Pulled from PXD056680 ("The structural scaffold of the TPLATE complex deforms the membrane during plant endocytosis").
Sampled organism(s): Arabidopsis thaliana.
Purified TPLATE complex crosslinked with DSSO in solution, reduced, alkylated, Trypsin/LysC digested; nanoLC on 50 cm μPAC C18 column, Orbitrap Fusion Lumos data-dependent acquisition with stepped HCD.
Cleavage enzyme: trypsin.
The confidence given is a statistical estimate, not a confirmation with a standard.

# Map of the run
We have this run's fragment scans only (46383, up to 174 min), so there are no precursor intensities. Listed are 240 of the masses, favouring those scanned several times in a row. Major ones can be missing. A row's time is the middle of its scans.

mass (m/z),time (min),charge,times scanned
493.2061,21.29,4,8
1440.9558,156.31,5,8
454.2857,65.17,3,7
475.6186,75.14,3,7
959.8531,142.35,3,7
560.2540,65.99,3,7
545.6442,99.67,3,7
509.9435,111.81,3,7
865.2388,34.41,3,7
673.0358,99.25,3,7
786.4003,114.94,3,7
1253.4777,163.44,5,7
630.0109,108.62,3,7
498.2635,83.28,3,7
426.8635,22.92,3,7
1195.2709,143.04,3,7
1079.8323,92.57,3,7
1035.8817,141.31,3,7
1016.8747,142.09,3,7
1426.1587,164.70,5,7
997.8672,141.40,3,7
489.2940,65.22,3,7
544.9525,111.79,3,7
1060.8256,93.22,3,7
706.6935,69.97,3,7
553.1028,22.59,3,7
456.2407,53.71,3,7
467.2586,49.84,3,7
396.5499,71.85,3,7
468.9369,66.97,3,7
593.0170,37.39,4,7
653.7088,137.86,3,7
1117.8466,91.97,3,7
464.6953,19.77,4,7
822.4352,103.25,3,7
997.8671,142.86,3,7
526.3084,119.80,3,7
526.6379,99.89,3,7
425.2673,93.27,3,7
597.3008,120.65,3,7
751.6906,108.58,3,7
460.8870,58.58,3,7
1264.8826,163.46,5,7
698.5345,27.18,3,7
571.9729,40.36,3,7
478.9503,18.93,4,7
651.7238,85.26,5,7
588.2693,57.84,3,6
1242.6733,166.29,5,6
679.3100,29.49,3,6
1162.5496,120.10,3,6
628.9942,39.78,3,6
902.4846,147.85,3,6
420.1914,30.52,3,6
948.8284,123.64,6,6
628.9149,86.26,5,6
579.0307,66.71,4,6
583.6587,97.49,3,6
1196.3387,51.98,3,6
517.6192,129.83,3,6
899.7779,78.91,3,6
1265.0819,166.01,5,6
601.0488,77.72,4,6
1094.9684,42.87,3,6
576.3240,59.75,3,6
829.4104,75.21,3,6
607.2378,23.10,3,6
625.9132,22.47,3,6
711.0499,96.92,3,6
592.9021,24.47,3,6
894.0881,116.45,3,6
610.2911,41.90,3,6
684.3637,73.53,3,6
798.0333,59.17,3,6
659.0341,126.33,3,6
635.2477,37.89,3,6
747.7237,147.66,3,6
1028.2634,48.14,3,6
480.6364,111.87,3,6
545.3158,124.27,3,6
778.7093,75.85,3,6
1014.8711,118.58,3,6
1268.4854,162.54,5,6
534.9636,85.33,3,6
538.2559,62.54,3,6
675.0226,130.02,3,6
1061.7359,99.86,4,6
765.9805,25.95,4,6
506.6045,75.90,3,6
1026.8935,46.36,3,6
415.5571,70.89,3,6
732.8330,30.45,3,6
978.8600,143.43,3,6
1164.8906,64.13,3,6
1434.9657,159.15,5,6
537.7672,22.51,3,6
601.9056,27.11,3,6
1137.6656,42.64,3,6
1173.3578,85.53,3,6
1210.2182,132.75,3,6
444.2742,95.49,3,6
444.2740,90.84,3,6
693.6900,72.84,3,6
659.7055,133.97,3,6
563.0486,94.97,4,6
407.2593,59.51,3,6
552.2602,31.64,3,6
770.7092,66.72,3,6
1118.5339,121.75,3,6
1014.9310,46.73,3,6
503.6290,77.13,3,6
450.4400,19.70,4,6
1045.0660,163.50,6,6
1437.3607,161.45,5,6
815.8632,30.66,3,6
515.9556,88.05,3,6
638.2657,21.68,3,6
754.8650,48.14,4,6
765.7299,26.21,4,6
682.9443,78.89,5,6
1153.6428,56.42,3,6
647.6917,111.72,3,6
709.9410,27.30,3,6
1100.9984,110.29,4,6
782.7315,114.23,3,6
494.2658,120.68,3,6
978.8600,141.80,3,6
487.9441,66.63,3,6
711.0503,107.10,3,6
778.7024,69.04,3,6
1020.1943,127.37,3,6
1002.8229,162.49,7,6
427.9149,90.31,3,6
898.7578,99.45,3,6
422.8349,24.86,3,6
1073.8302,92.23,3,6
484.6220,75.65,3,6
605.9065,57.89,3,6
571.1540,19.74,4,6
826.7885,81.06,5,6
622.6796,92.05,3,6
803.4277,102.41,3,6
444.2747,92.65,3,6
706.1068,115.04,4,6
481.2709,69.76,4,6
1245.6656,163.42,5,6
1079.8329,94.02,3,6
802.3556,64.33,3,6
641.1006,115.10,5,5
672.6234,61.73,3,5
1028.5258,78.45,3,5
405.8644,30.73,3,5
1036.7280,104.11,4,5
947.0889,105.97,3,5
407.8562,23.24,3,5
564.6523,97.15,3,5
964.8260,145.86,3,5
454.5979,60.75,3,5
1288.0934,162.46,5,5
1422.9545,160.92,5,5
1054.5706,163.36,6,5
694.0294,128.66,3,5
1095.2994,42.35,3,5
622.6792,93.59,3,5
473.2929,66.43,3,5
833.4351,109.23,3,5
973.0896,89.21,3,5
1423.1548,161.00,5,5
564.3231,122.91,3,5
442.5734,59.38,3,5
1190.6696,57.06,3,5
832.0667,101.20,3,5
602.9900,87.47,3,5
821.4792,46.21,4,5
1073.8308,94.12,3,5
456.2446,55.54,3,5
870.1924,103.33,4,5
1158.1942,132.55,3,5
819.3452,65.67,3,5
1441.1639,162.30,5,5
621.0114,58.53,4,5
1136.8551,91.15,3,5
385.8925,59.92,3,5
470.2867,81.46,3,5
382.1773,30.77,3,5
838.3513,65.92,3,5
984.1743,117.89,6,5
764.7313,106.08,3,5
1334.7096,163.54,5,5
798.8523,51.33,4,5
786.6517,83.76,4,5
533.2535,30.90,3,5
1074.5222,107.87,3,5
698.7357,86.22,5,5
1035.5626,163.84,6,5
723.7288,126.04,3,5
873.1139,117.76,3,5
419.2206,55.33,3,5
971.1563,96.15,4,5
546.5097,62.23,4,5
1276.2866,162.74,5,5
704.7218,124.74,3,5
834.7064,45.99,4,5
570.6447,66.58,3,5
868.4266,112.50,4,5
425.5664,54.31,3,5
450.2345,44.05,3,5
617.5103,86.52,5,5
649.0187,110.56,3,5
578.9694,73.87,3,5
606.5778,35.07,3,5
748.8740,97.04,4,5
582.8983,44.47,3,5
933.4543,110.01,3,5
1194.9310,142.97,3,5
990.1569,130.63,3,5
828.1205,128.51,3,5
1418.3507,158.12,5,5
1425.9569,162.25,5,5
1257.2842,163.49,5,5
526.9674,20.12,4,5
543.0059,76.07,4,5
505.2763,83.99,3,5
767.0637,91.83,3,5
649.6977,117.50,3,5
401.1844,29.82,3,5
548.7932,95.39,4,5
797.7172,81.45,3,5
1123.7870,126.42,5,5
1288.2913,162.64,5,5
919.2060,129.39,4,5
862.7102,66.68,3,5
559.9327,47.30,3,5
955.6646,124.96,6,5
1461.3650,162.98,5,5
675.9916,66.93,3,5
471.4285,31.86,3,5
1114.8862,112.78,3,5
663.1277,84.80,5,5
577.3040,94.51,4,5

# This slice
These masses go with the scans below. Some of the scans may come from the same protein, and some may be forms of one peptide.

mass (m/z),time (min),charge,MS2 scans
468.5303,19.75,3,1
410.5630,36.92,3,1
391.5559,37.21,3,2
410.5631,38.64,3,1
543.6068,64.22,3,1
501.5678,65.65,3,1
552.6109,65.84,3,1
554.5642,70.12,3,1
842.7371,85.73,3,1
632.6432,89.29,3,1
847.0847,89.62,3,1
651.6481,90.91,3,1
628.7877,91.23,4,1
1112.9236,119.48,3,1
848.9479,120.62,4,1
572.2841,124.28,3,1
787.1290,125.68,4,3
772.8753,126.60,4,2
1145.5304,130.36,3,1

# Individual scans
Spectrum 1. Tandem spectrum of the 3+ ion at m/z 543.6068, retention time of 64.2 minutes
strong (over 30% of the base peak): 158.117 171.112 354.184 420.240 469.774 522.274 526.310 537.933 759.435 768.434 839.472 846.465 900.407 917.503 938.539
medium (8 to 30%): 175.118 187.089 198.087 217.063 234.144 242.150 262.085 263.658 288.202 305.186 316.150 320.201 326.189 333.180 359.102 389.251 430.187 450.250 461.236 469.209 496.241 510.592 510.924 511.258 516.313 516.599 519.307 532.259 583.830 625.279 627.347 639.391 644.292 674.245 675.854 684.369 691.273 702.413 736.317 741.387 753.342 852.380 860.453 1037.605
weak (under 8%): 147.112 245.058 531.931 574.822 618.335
Candidate: M(ox)NNSEVVAEIHTLR 0.99
From: a variant or close relative of Acetyl-CoA carboxylase 2 (ACC2, F4I1L3)
What each peak is: 171.112: int VA, 175.118: y1, 198.087: b2-CH4SO, 245.058: b2-NH3, 262.085: b2, 263.658: y4++, 288.202: y2, 316.150: int SEV, 320.201: y5++, 359.102: b3-NH3, 389.251: y3, 420.240: y7++, 469.774: y8++, 519.307: y9++, 522.274: parent-CH4SO+++, 526.310: y4, 537.933: parent-NH3+++, 574.822: y10-H2O++, 583.830: y10++, 618.335: y11-H2O++, 627.347: y11++, 639.391: y5, 674.245: b6-NH3, 675.854: y12-NH3++, 684.369: y12++, 691.273: b6, 741.387: y13++, 768.434: y6, 839.472: y7, 938.539: y8, 1037.605: y9

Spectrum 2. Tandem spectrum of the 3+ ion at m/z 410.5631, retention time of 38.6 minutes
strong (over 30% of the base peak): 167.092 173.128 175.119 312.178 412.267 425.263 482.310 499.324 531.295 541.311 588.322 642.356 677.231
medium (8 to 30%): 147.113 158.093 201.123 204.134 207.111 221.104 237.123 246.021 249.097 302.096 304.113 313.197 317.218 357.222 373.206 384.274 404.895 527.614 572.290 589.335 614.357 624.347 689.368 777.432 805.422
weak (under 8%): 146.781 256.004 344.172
Candidate: (cam)-RVVETYIHR 0.55
From: Acetyl-CoA carboxylase 2 (ACC2, F4I1L3), if the peptide is right
What each peak is: 158.093: y1-NH3, 175.119: y1, 312.178: y2, 313.197: b2, 384.274: a3, 404.895: parent-NH3+++, 412.267: b3, 425.263: y3, 541.311: b4, 588.322: y4, 624.347: b5-H2O, 642.356: b5, 689.368: y5, 805.422: b6

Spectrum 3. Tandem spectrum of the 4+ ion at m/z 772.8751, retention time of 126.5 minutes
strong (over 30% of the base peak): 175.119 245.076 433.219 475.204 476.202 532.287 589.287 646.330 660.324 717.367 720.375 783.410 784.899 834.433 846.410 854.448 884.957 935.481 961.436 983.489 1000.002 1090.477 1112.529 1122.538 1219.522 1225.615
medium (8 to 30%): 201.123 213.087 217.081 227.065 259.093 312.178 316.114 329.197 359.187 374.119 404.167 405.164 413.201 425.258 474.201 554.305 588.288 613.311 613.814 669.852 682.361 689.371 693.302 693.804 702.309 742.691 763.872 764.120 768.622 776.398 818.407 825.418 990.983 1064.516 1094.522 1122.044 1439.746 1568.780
Candidate: RFEVNAEDEETTVETILEEATQEIHR 0.99
From: Acetyl-CoA carboxylase 2 (ACC2, F4I1L3)
What each peak is: 175.119: y1, 201.123: int TV, 217.081: int ED-CO, 227.065: int ED-H2O, 245.076: int ED, 259.093: int EE, 312.178: y2, 316.114: int AED, 359.187: b6++, 374.119: int EDE, 425.258: y3, 433.219: b3, 532.287: b4, 554.305: y4, 613.311: y10++, 613.814: y10++ 13C, 646.330: b5, 669.852: y11++, 682.361: y5, 689.371: a6, 702.309: b12-H2O++, 717.367: b6, 720.375: y12++, 768.622: parent-NH3++++, 783.410: y6, 784.899: y13++, 834.433: y14++, 846.410: b7, 854.448: y7, 884.957: y15++, 935.481: y16++, 961.436: b8, 983.489: y8, 1000.002: y17++, 1064.516: y18++, 1090.477: b9, 1094.522: y9-H2O, 1112.529: y9, 1122.044: y19++, 1122.538: y19++ 13C, 1219.522: b10, 1225.615: y10, 1439.746: y12, 1568.780: y13

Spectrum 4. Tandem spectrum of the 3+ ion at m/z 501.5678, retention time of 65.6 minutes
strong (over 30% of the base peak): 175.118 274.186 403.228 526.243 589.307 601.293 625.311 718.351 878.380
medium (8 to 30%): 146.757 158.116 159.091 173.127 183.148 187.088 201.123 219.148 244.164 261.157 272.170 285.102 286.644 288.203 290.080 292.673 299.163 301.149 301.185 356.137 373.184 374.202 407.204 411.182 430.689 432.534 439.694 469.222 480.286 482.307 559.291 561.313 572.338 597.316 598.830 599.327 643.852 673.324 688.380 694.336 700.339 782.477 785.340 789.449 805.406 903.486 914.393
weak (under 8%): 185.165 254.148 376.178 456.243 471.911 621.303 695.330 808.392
Candidate: M(ox)HALGVC(cam)EWEVR 0.99
From: Acetyl-CoA carboxylase 2 (ACC2, F4I1L3)
What each peak is: 159.091: immonium W, 175.118: y1, 274.186: y2, 285.102: b2, 286.644: y4-NH3++, 290.080: int C(cam)E, 356.137: b3, 403.228: y3, 430.689: y6-H2O++, 439.694: y6++, 469.222: b4, 526.243: b5, 561.313: b6-CH4SO, 589.307: y4, 597.316: a6, 625.311: b6, 700.339: y5-H2O, 718.351: y5, 785.340: b7, 878.380: y6

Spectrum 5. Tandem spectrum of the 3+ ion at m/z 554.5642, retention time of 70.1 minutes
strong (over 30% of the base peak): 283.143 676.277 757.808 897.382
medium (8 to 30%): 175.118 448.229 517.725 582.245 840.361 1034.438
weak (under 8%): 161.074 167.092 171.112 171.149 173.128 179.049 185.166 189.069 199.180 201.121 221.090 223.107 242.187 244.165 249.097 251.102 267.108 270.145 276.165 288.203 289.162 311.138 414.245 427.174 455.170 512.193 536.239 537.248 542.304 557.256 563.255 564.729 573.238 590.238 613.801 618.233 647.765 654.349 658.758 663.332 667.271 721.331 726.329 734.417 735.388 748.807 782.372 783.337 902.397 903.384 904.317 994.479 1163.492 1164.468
Candidate: FYGMEHGGGYDSWR 0.99
From: Acetyl-CoA carboxylase 2 (ACC2, F4I1L3)
What each peak is: 161.074: int GM-CO, 175.118: y1, 189.069: int GM, 221.090: int YG, 249.097: int EH-H2O, 267.108: int EH, 283.143: a2, 311.138: b2, 448.229: y3, 455.170: int GMEH, 517.725: y9++, 563.255: y4, 573.238: y10-H2O++, 582.245: y10++, 647.765: y11++, 667.271: y12-H2O++, 676.277: y12++, 748.807: y13-H2O++, 757.808: y13++, 783.337: y6, 840.361: y7, 897.382: y8, 1034.438: y9, 1163.492: y10

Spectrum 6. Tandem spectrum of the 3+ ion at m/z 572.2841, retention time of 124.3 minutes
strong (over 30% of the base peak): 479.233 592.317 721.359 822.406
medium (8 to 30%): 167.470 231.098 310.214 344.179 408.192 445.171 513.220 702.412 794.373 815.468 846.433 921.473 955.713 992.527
Candidate: EDAFFLAVTELAC(cam)TK 0.99
From: Acetyl-CoA carboxylase 2 (ACC2, F4I1L3)
What each peak is: 231.098: int TE, 408.192: y3, 445.171: b4-H2O, 479.233: y4, 592.317: y5, 721.359: y6, 794.373: b7, 822.406: y7, 921.473: y8, 992.527: y9

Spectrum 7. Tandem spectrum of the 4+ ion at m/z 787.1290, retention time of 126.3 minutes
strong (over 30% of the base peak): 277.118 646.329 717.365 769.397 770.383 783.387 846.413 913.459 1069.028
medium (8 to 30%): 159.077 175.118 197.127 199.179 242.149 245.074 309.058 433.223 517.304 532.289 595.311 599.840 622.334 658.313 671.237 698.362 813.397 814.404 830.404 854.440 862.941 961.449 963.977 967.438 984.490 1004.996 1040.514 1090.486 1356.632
Relative to scan 3, the neutral mass is about 57.02 Da heavier. Shared peaks include scan 3's b4, b5, b6, b7, b8, b9, y1 and y7. Shifted by that mass, divided by the ion's charge: scan 3's y8 to 1040.514, y11++ to 698.362, y13++ to 813.397, y14++ to 862.941, y15++ to 913.459.
Candidate: RFEVNAEDEETTVETILEE(cam)ATQEIHR 0.50; alternatively RFEVNAEDEETTVETILEEATQEIH(cam)R 0.15
From: Acetyl-CoA carboxylase 2 (ACC2, F4I1L3), if the peptide is right
What each peak is, taking the likeliest candidate: 175.118: y1, 433.223: b3, 532.289: b4, 646.329: b5, 698.362: y11++, 717.365: b6, 813.397: y13++, 846.413: b7, 854.440: y7, 862.941: y14++, 913.459: y15++, 961.449: b8, 963.977: y16++, 1040.514: y8, 1090.486: b9

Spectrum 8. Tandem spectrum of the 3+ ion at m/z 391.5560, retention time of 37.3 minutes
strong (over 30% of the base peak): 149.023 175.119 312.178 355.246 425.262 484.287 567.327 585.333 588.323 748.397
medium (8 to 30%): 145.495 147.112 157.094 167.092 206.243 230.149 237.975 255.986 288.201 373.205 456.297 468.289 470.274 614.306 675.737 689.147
Candidate: RVVETYIHR 0.99
From: Acetyl-CoA carboxylase 2 (ACC2, F4I1L3)
What each peak is: 175.119: y1, 312.178: y2, 355.246: b3, 425.262: y3, 484.287: b4, 567.327: b5-H2O, 585.333: b5, 588.323: y4, 748.397: b6

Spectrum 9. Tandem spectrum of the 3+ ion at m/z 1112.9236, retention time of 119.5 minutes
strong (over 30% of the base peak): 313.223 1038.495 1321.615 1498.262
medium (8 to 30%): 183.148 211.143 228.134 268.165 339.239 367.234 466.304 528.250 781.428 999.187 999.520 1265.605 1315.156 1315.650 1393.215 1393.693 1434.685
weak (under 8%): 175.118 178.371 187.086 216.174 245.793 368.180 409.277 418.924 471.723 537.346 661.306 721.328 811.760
Candidate: LGGIPIGVVAVETQTVMHVIPADPGQLDSHER with an M+1 precursor 0.90
From: Acetyl-CoA carboxylase 2 (ACC2, F4I1L3)
What each peak is: 175.118: y1, 183.148: int IP-CO, 211.143: int IP, 228.134: b3, 268.165: int GIP, 367.234: int PIGV, 466.304: int PIGVV, 528.250: y4, 661.306: y12++, 1038.495: y9, 1265.605: y23++, 1315.156: y24++, 1315.650: y24++ 13C, 1321.615: y12, 1393.215: y26++, 1434.685: y13, 1498.262: y28++

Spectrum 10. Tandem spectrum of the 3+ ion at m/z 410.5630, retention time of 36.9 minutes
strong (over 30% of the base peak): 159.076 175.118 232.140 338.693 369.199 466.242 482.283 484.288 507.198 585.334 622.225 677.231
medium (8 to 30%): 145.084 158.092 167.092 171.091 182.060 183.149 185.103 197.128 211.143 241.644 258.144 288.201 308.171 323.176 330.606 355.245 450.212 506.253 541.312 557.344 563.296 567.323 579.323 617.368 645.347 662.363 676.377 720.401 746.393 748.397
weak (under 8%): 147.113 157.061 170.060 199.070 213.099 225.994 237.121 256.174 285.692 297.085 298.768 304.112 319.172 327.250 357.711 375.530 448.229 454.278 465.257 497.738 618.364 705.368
Compared with scan 8, this peptide measures about 57.02 Da heavier. The peaks in common include that scan's b3, b4, b5, b6 and y1. Moved by the same mass: that scan's y2 to 369.199, y3 to 482.283, y4 to 645.347.
Candidate: RVVETYIH(cam)R 0.75
From: Acetyl-CoA carboxylase 2 (ACC2, F4I1L3), if the peptide is right
What each peak is: 158.092: y1-NH3, 175.118: y1, 185.103: y2++, 241.644: y3++, 256.174: b2, 323.176: y4++, 327.250: a3, 355.245: b3, 369.199: y2, 465.257: y3-NH3, 482.283: y3, 484.288: b4, 567.323: b5-H2O, 585.334: b5, 645.347: y4, 720.401: a6, 746.393: y5, 748.397: b6

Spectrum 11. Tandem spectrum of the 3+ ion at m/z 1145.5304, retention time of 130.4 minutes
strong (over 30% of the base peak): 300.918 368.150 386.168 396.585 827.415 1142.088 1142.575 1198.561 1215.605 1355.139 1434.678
Candidate: SNTTYC(cam)YDFPLAFETALELNWASQH(cam)SGVR 0.35
From: Acetyl-CoA carboxylase 2 (ACC2, F4I1L3), if the peptide is right
What each peak is: 386.168: b4-H2O, 827.415: y7, 1142.088: y20++, 1198.561: y10, 1215.605: y21++, 1434.678: y24++

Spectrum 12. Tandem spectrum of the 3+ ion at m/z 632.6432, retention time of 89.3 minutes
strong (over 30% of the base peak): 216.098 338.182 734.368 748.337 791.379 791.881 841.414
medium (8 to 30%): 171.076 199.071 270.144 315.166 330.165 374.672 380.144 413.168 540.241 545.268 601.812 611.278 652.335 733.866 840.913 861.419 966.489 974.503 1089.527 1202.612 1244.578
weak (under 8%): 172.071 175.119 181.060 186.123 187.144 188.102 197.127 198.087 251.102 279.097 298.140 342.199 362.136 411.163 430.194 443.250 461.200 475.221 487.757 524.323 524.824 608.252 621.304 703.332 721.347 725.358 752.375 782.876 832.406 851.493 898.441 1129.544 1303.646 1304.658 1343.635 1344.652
Candidate: TNVDYTIDLLHASDYR 0.99
From: Acetyl-CoA carboxylase 2 (ACC2, F4I1L3) (or a close relative)
What each peak is: 175.119: y1, 188.102: a2, 198.087: b2-H2O, 199.071: b2-NH3, 216.098: b2, 251.102: int DY-CO, 279.097: int DY, 298.140: b3-NH3, 315.166: b3, 330.165: int TID, 338.182: y2, 342.199: int IDL, 362.136: int DYT-H2O, 374.672: y6++, 380.144: int DYT, 411.163: int HASD, 413.168: b4-NH3, 430.194: b4, 443.250: int TIDL, 487.757: y8++, 540.241: y4, 545.268: y9++, 601.812: y10++, 611.278: y5, 652.335: y11++, 725.358: y12-NH3++, 733.866: y12++, 734.368: y12++ 13C, 748.337: y6, 791.379: y13++, 791.881: y13++ 13C, 832.406: y14-NH3++, 840.913: y14++, 841.414: y14++ 13C, 861.419: y7, 974.503: y8, 1089.527: y9, 1202.612: y10

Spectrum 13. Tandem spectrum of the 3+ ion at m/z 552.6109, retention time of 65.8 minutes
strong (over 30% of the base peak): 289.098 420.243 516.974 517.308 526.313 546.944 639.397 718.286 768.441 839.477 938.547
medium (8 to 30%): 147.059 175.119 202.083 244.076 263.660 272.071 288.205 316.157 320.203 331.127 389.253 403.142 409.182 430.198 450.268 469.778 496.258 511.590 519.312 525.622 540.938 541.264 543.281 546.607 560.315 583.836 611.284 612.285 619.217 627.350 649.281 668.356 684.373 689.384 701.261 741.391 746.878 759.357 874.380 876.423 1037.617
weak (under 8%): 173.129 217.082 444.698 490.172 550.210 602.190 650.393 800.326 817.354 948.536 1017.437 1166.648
Candidate: (carb)-MNNSEVVAEIHTLR 0.30
From: a variant or close relative of Acetyl-CoA carboxylase 2 (ACC2, F4I1L3), if the peptide is right
What each peak is: 147.059: a1, 175.119: y1, 202.083: int NS, 217.082: int SE, 263.660: y4++, 272.071: b2-NH3, 288.205: y2, 289.098: b2, 320.203: y5++, 331.127: int NSE, 389.253: y3, 403.142: b3, 420.243: y7++, 430.198: int NSEV, 469.778: y8++, 490.172: b4, 519.312: y9++, 526.313: y4, 546.607: parent-H2O+++, 583.836: y10++, 602.190: b5-NH3, 619.217: b5, 627.350: y11++, 639.397: y5, 684.373: y12++, 701.261: b6-NH3, 718.286: b6, 741.391: y13++, 768.441: y6, 800.326: b7-NH3, 817.354: b7, 839.477: y7, 938.547: y8, 1017.437: b9, 1037.617: y9

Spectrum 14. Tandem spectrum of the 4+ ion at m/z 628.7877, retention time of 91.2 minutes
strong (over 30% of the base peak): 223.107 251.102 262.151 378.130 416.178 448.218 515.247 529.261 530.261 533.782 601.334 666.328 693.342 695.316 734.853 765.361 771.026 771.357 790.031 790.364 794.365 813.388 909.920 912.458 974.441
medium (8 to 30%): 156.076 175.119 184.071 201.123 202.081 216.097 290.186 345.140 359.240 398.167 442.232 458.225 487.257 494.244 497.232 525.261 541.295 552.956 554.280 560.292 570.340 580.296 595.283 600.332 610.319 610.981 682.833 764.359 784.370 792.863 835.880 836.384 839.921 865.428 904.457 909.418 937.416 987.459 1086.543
Candidate: (cam)-SGGGIHEFSDSQFGHVFAFGESR 0.55; alternatively SGGGIH(cam)EFSDSQFGHVFAFGESR 0.15
From: Acetyl-CoA carboxylase 2 (ACC2, F4I1L3) (or a close relative), if the peptide is right
What each peak is, taking the likeliest candidate: 175.119: y1, 184.071: b2-H2O, 202.081: b2, 216.097: y4-NH3++, 262.151: y2, 448.218: y4, 525.261: y9++, 595.283: y5, 666.328: y6, 695.316: b7, 734.853: y13++, 771.026: y21+++, 771.357: y21+++ 13C, 790.031: y22+++, 790.364: y22+++ 13C, 813.388: y7, 835.880: y15++, 836.384: y15++ 13C, 909.418: y16++, 912.458: y8

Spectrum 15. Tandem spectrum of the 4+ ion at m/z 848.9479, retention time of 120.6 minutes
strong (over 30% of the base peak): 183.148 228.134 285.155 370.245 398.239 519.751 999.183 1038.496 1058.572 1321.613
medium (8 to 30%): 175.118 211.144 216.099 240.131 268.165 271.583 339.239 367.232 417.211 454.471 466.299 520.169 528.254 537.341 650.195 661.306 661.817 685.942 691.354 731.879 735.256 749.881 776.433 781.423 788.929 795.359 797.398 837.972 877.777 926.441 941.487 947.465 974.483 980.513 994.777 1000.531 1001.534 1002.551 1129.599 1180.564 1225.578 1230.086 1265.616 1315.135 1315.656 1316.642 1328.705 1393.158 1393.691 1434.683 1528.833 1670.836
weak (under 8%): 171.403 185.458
Candidate: (cam)-LGGIPIGVVAVETQTVMHVIPADPGQLDSHER 0.40
From: Acetyl-CoA carboxylase 2 (ACC2, F4I1L3), if the peptide is right
What each peak is: 175.118: y1, 183.148: int IP-CO, 211.144: int IP, 228.134: b2, 268.165: int GIP, 285.155: b3, 367.232: int PIGV, 370.245: a4, 398.239: b4, 466.299: int PIGVV, 519.751: y9++, 528.254: y4, 537.341: int PIGVVA, 661.306: y12++, 999.183: y28+++, 1038.496: y9, 1180.564: y21++, 1230.086: y22++, 1265.616: y23++, 1315.135: y24++, 1321.613: y12, 1434.683: y13, 1670.836: y15

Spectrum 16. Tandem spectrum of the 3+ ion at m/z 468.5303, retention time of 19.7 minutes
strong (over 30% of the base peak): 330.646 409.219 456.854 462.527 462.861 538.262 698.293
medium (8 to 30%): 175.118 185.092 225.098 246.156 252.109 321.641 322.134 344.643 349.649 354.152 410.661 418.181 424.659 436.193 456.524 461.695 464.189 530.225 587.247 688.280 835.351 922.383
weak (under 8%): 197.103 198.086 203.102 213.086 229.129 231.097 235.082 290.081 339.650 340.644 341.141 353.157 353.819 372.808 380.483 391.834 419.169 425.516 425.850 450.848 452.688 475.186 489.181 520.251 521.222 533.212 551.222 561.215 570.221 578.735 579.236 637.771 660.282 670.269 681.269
Candidate: ETNHSHC(cam)EYAR 0.99
From: Acetyl-CoA carboxylase 2 (ACC2, F4I1L3)
What each peak is: 175.118: y1, 197.103: int HS-CO, 203.102: a2, 213.086: b2-H2O, 225.098: int HS, 229.129: y2-NH3, 231.097: b2, 246.156: y2, 252.109: int NH, 290.081: int C(cam)E, 340.644: y5-H2O++, 344.643: b6-H2O++, 349.649: y5++, 353.157: int TNH, 353.819: y8+++, 391.834: y9+++, 409.219: y3, 418.181: y6++, 424.659: b7-H2O++, 425.516: y10+++, 425.850: y10+++ 13C, 452.688: y7-H2O++, 461.695: y7++, 462.527: parent-H2O+++, 462.861: parent-H2O+++ 13C, 464.189: b4-H2O, 489.181: b8-H2O++, 520.251: y4-H2O, 521.222: y8-H2O++, 530.225: y8++, 538.262: y4, 551.222: b5-H2O, 578.735: y9-NH3++, 579.236: y9-NH3++ 13C, 587.247: y9++, 637.771: y10++, 681.269: y5-NH3, 688.280: b6-H2O, 698.293: y5, 835.351: y6, 922.383: y7

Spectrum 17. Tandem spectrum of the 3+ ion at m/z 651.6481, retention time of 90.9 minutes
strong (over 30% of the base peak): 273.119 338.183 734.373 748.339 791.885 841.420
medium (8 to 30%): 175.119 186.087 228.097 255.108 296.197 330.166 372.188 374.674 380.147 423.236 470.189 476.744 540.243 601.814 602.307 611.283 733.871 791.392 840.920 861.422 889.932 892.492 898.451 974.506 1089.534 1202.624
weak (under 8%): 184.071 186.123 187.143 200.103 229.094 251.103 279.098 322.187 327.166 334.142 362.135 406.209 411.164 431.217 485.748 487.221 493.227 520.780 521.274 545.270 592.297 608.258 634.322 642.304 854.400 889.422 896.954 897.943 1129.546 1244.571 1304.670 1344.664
Against scan 12, this peptide measures about 57.01 Da heavier. Shared peaks include that scan's y8, y9, y9++, y10, y10++, y12++, y13++ and y14++. Moved by the same mass: scan 12's b2 to 273.119, b3 to 372.188, b4 to 487.221.
Candidate: (cam)-TNVDYTIDLLHASDYR 0.85
From: Acetyl-CoA carboxylase 2 (ACC2, F4I1L3) (or a close relative)
What each peak is: 175.119: y1, 251.103: int DY-CO, 255.108: b2-H2O, 273.119: b2, 279.098: int DY, 322.187: int LHA, 330.166: int TID, 338.183: y2, 362.135: int DYT-H2O, 372.188: b3, 374.674: y6++, 380.147: int DYT, 411.164: int HASD, 431.217: y7++, 470.189: b4-NH3, 487.221: b4, 493.227: int DYTI, 540.243: y4, 545.270: y9++, 601.814: y10++, 611.283: y5, 733.871: y12++, 734.373: y12++ 13C, 748.339: y6, 791.392: y13++, 840.920: y14++, 861.422: y7, 889.422: y15-NH3++, 889.932: b15++, 897.943: y15++, 898.451: y15++ 13C, 974.506: y8, 1089.534: y9, 1202.624: y10

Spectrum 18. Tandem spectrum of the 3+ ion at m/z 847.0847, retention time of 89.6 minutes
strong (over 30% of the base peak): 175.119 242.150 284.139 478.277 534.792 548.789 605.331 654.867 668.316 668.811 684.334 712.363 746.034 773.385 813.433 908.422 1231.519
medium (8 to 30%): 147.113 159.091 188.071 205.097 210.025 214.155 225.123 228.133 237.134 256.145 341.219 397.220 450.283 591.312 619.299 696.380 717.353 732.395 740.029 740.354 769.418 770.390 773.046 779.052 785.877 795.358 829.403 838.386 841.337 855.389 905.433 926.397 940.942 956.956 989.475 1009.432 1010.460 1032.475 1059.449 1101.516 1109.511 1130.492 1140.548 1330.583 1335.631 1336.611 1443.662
Candidate: no reliable match

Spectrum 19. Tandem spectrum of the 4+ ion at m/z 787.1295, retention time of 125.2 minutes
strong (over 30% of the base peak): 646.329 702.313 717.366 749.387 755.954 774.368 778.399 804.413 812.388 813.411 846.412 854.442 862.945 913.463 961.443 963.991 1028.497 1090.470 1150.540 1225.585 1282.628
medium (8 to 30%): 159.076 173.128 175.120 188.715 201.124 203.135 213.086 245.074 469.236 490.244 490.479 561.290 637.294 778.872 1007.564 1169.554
Candidate: RFEVNAEDEETTVETILE(cam)EATQEIHR 0.30; alternatively RFEVNAEDEETTVETILEE(cam)ATQEIHR 0.30; alternatively RFEVNAEDEETTVETILEEATQEIH(cam)R 0.10
From: Acetyl-CoA carboxylase 2 (ACC2, F4I1L3), if the peptide is right
What each peak is, taking the likeliest candidate: 173.128: int TV-CO, 175.120: y1, 201.124: int TV, 245.074: int ED, 646.329: b5, 702.313: b12-H2O++, 717.366: b6, 804.413: y13-H2O++, 813.411: y13++, 846.412: b7, 854.442: y7, 862.945: y14++, 913.463: y15++, 961.443: b8, 963.991: y16++, 1028.497: y17++, 1090.470: b9, 1150.540: y19++, 1169.554: y9, 1282.628: y10

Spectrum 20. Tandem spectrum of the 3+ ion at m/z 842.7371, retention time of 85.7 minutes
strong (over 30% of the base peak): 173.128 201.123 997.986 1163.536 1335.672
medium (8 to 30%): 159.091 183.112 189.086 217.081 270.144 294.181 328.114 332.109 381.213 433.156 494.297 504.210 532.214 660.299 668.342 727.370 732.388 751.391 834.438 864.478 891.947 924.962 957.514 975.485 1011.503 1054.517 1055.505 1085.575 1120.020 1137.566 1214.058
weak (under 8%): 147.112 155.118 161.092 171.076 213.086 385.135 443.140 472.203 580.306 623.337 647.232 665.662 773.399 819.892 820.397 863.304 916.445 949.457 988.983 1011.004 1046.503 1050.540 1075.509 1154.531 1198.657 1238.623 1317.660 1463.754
Candidate: VTSEDPDDGFKPTSGEIQELSFK 0.99
From: Acetyl-CoA carboxylase 2 (ACC2, F4I1L3)
What each peak is: 147.112: y1, 161.092: int TS-CO, 171.076: int TS-H2O, 173.128: a2, 183.112: b2-H2O, 189.086: int TS, 201.123: b2, 213.086: int DP, 217.081: int SE, 270.144: b3-H2O, 294.181: y2, 328.114: int DPD, 332.109: int SED, 381.213: y3, 385.135: int PDDG, 433.156: int TSED, 443.140: int DPDD, 472.203: int PTSGE, 494.297: y4, 623.337: y5, 660.299: int PDDGFK, 668.342: y12++, 732.388: y13++, 751.391: y6, 834.438: y15++, 864.478: y7, 891.947: y16++, 949.457: y17++, 988.983: y18-H2O++, 997.986: y18++, 1046.503: y19-H2O++, 1050.540: y9, 1055.505: y19++, 1120.020: y20++, 1137.566: y10, 1154.531: y21-H2O++, 1163.536: y21++, 1214.058: y22++, 1238.623: y11, 1317.660: y12-H2O, 1335.672: y12, 1463.754: y13

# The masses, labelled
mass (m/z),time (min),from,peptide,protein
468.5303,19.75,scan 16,ETNHSHC(cam)EYAR,ACC2
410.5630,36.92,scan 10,RVVETYIH(cam)R (uncertain),"ACC2, if the peptide is right"
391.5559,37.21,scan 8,RVVETYIHR,ACC2
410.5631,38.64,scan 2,(cam)-RVVETYIHR (uncertain),"ACC2, if the peptide is right"
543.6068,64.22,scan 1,M(ox)NNSEVVAEIHTLR,a variant or close relative of ACC2
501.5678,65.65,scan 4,M(ox)HALGVC(cam)EWEVR,ACC2
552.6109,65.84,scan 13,(carb)-MNNSEVVAEIHTLR (only a guess),"a variant or close relative of ACC2, if the peptide is right"
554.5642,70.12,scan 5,FYGMEHGGGYDSWR,ACC2
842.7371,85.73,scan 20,VTSEDPDDGFKPTSGEIQELSFK,ACC2
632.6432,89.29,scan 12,TNVDYTIDLLHASDYR,ACC2 (or a close relative)
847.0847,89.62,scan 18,unknown,-
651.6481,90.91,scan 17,(cam)-TNVDYTIDLLHASDYR,ACC2 (or a close relative)
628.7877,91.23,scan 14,(cam)-SGGGIHEFSDSQFGHVFAFGESR (uncertain),"ACC2 (or a close relative), if the peptide is right"
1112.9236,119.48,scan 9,LGGIPIGVVAVETQTVMHVIPADPGQLDSHER with an M+1 precursor,ACC2
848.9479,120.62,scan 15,(cam)-LGGIPIGVVAVETQTVMHVIPADPGQLDSHER (only a guess),"ACC2, if the peptide is right"
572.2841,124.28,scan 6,EDAFFLAVTELAC(cam)TK,ACC2
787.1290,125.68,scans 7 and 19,RFEVNAEDEETTVETILEE(cam)ATQEIHR (uncertain),"ACC2, if the peptide is right"
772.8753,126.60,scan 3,RFEVNAEDEETTVETILEEATQEIHR,ACC2
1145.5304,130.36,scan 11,SNTTYC(cam)YDFPLAFETALELNWASQH(cam)SGVR (only a guess),"ACC2, if the peptide is right"

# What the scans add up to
- Scans 1, 3, 4, 5, 6, 8, 9, 12, 16, 17 and 20: 10 peptides of Acetyl-CoA carboxylase 2 (ACC2, F4I1L3) or of its close relatives. Scans 2, 7, 10, 11, 13, 14, 15 and 19 may belong here too.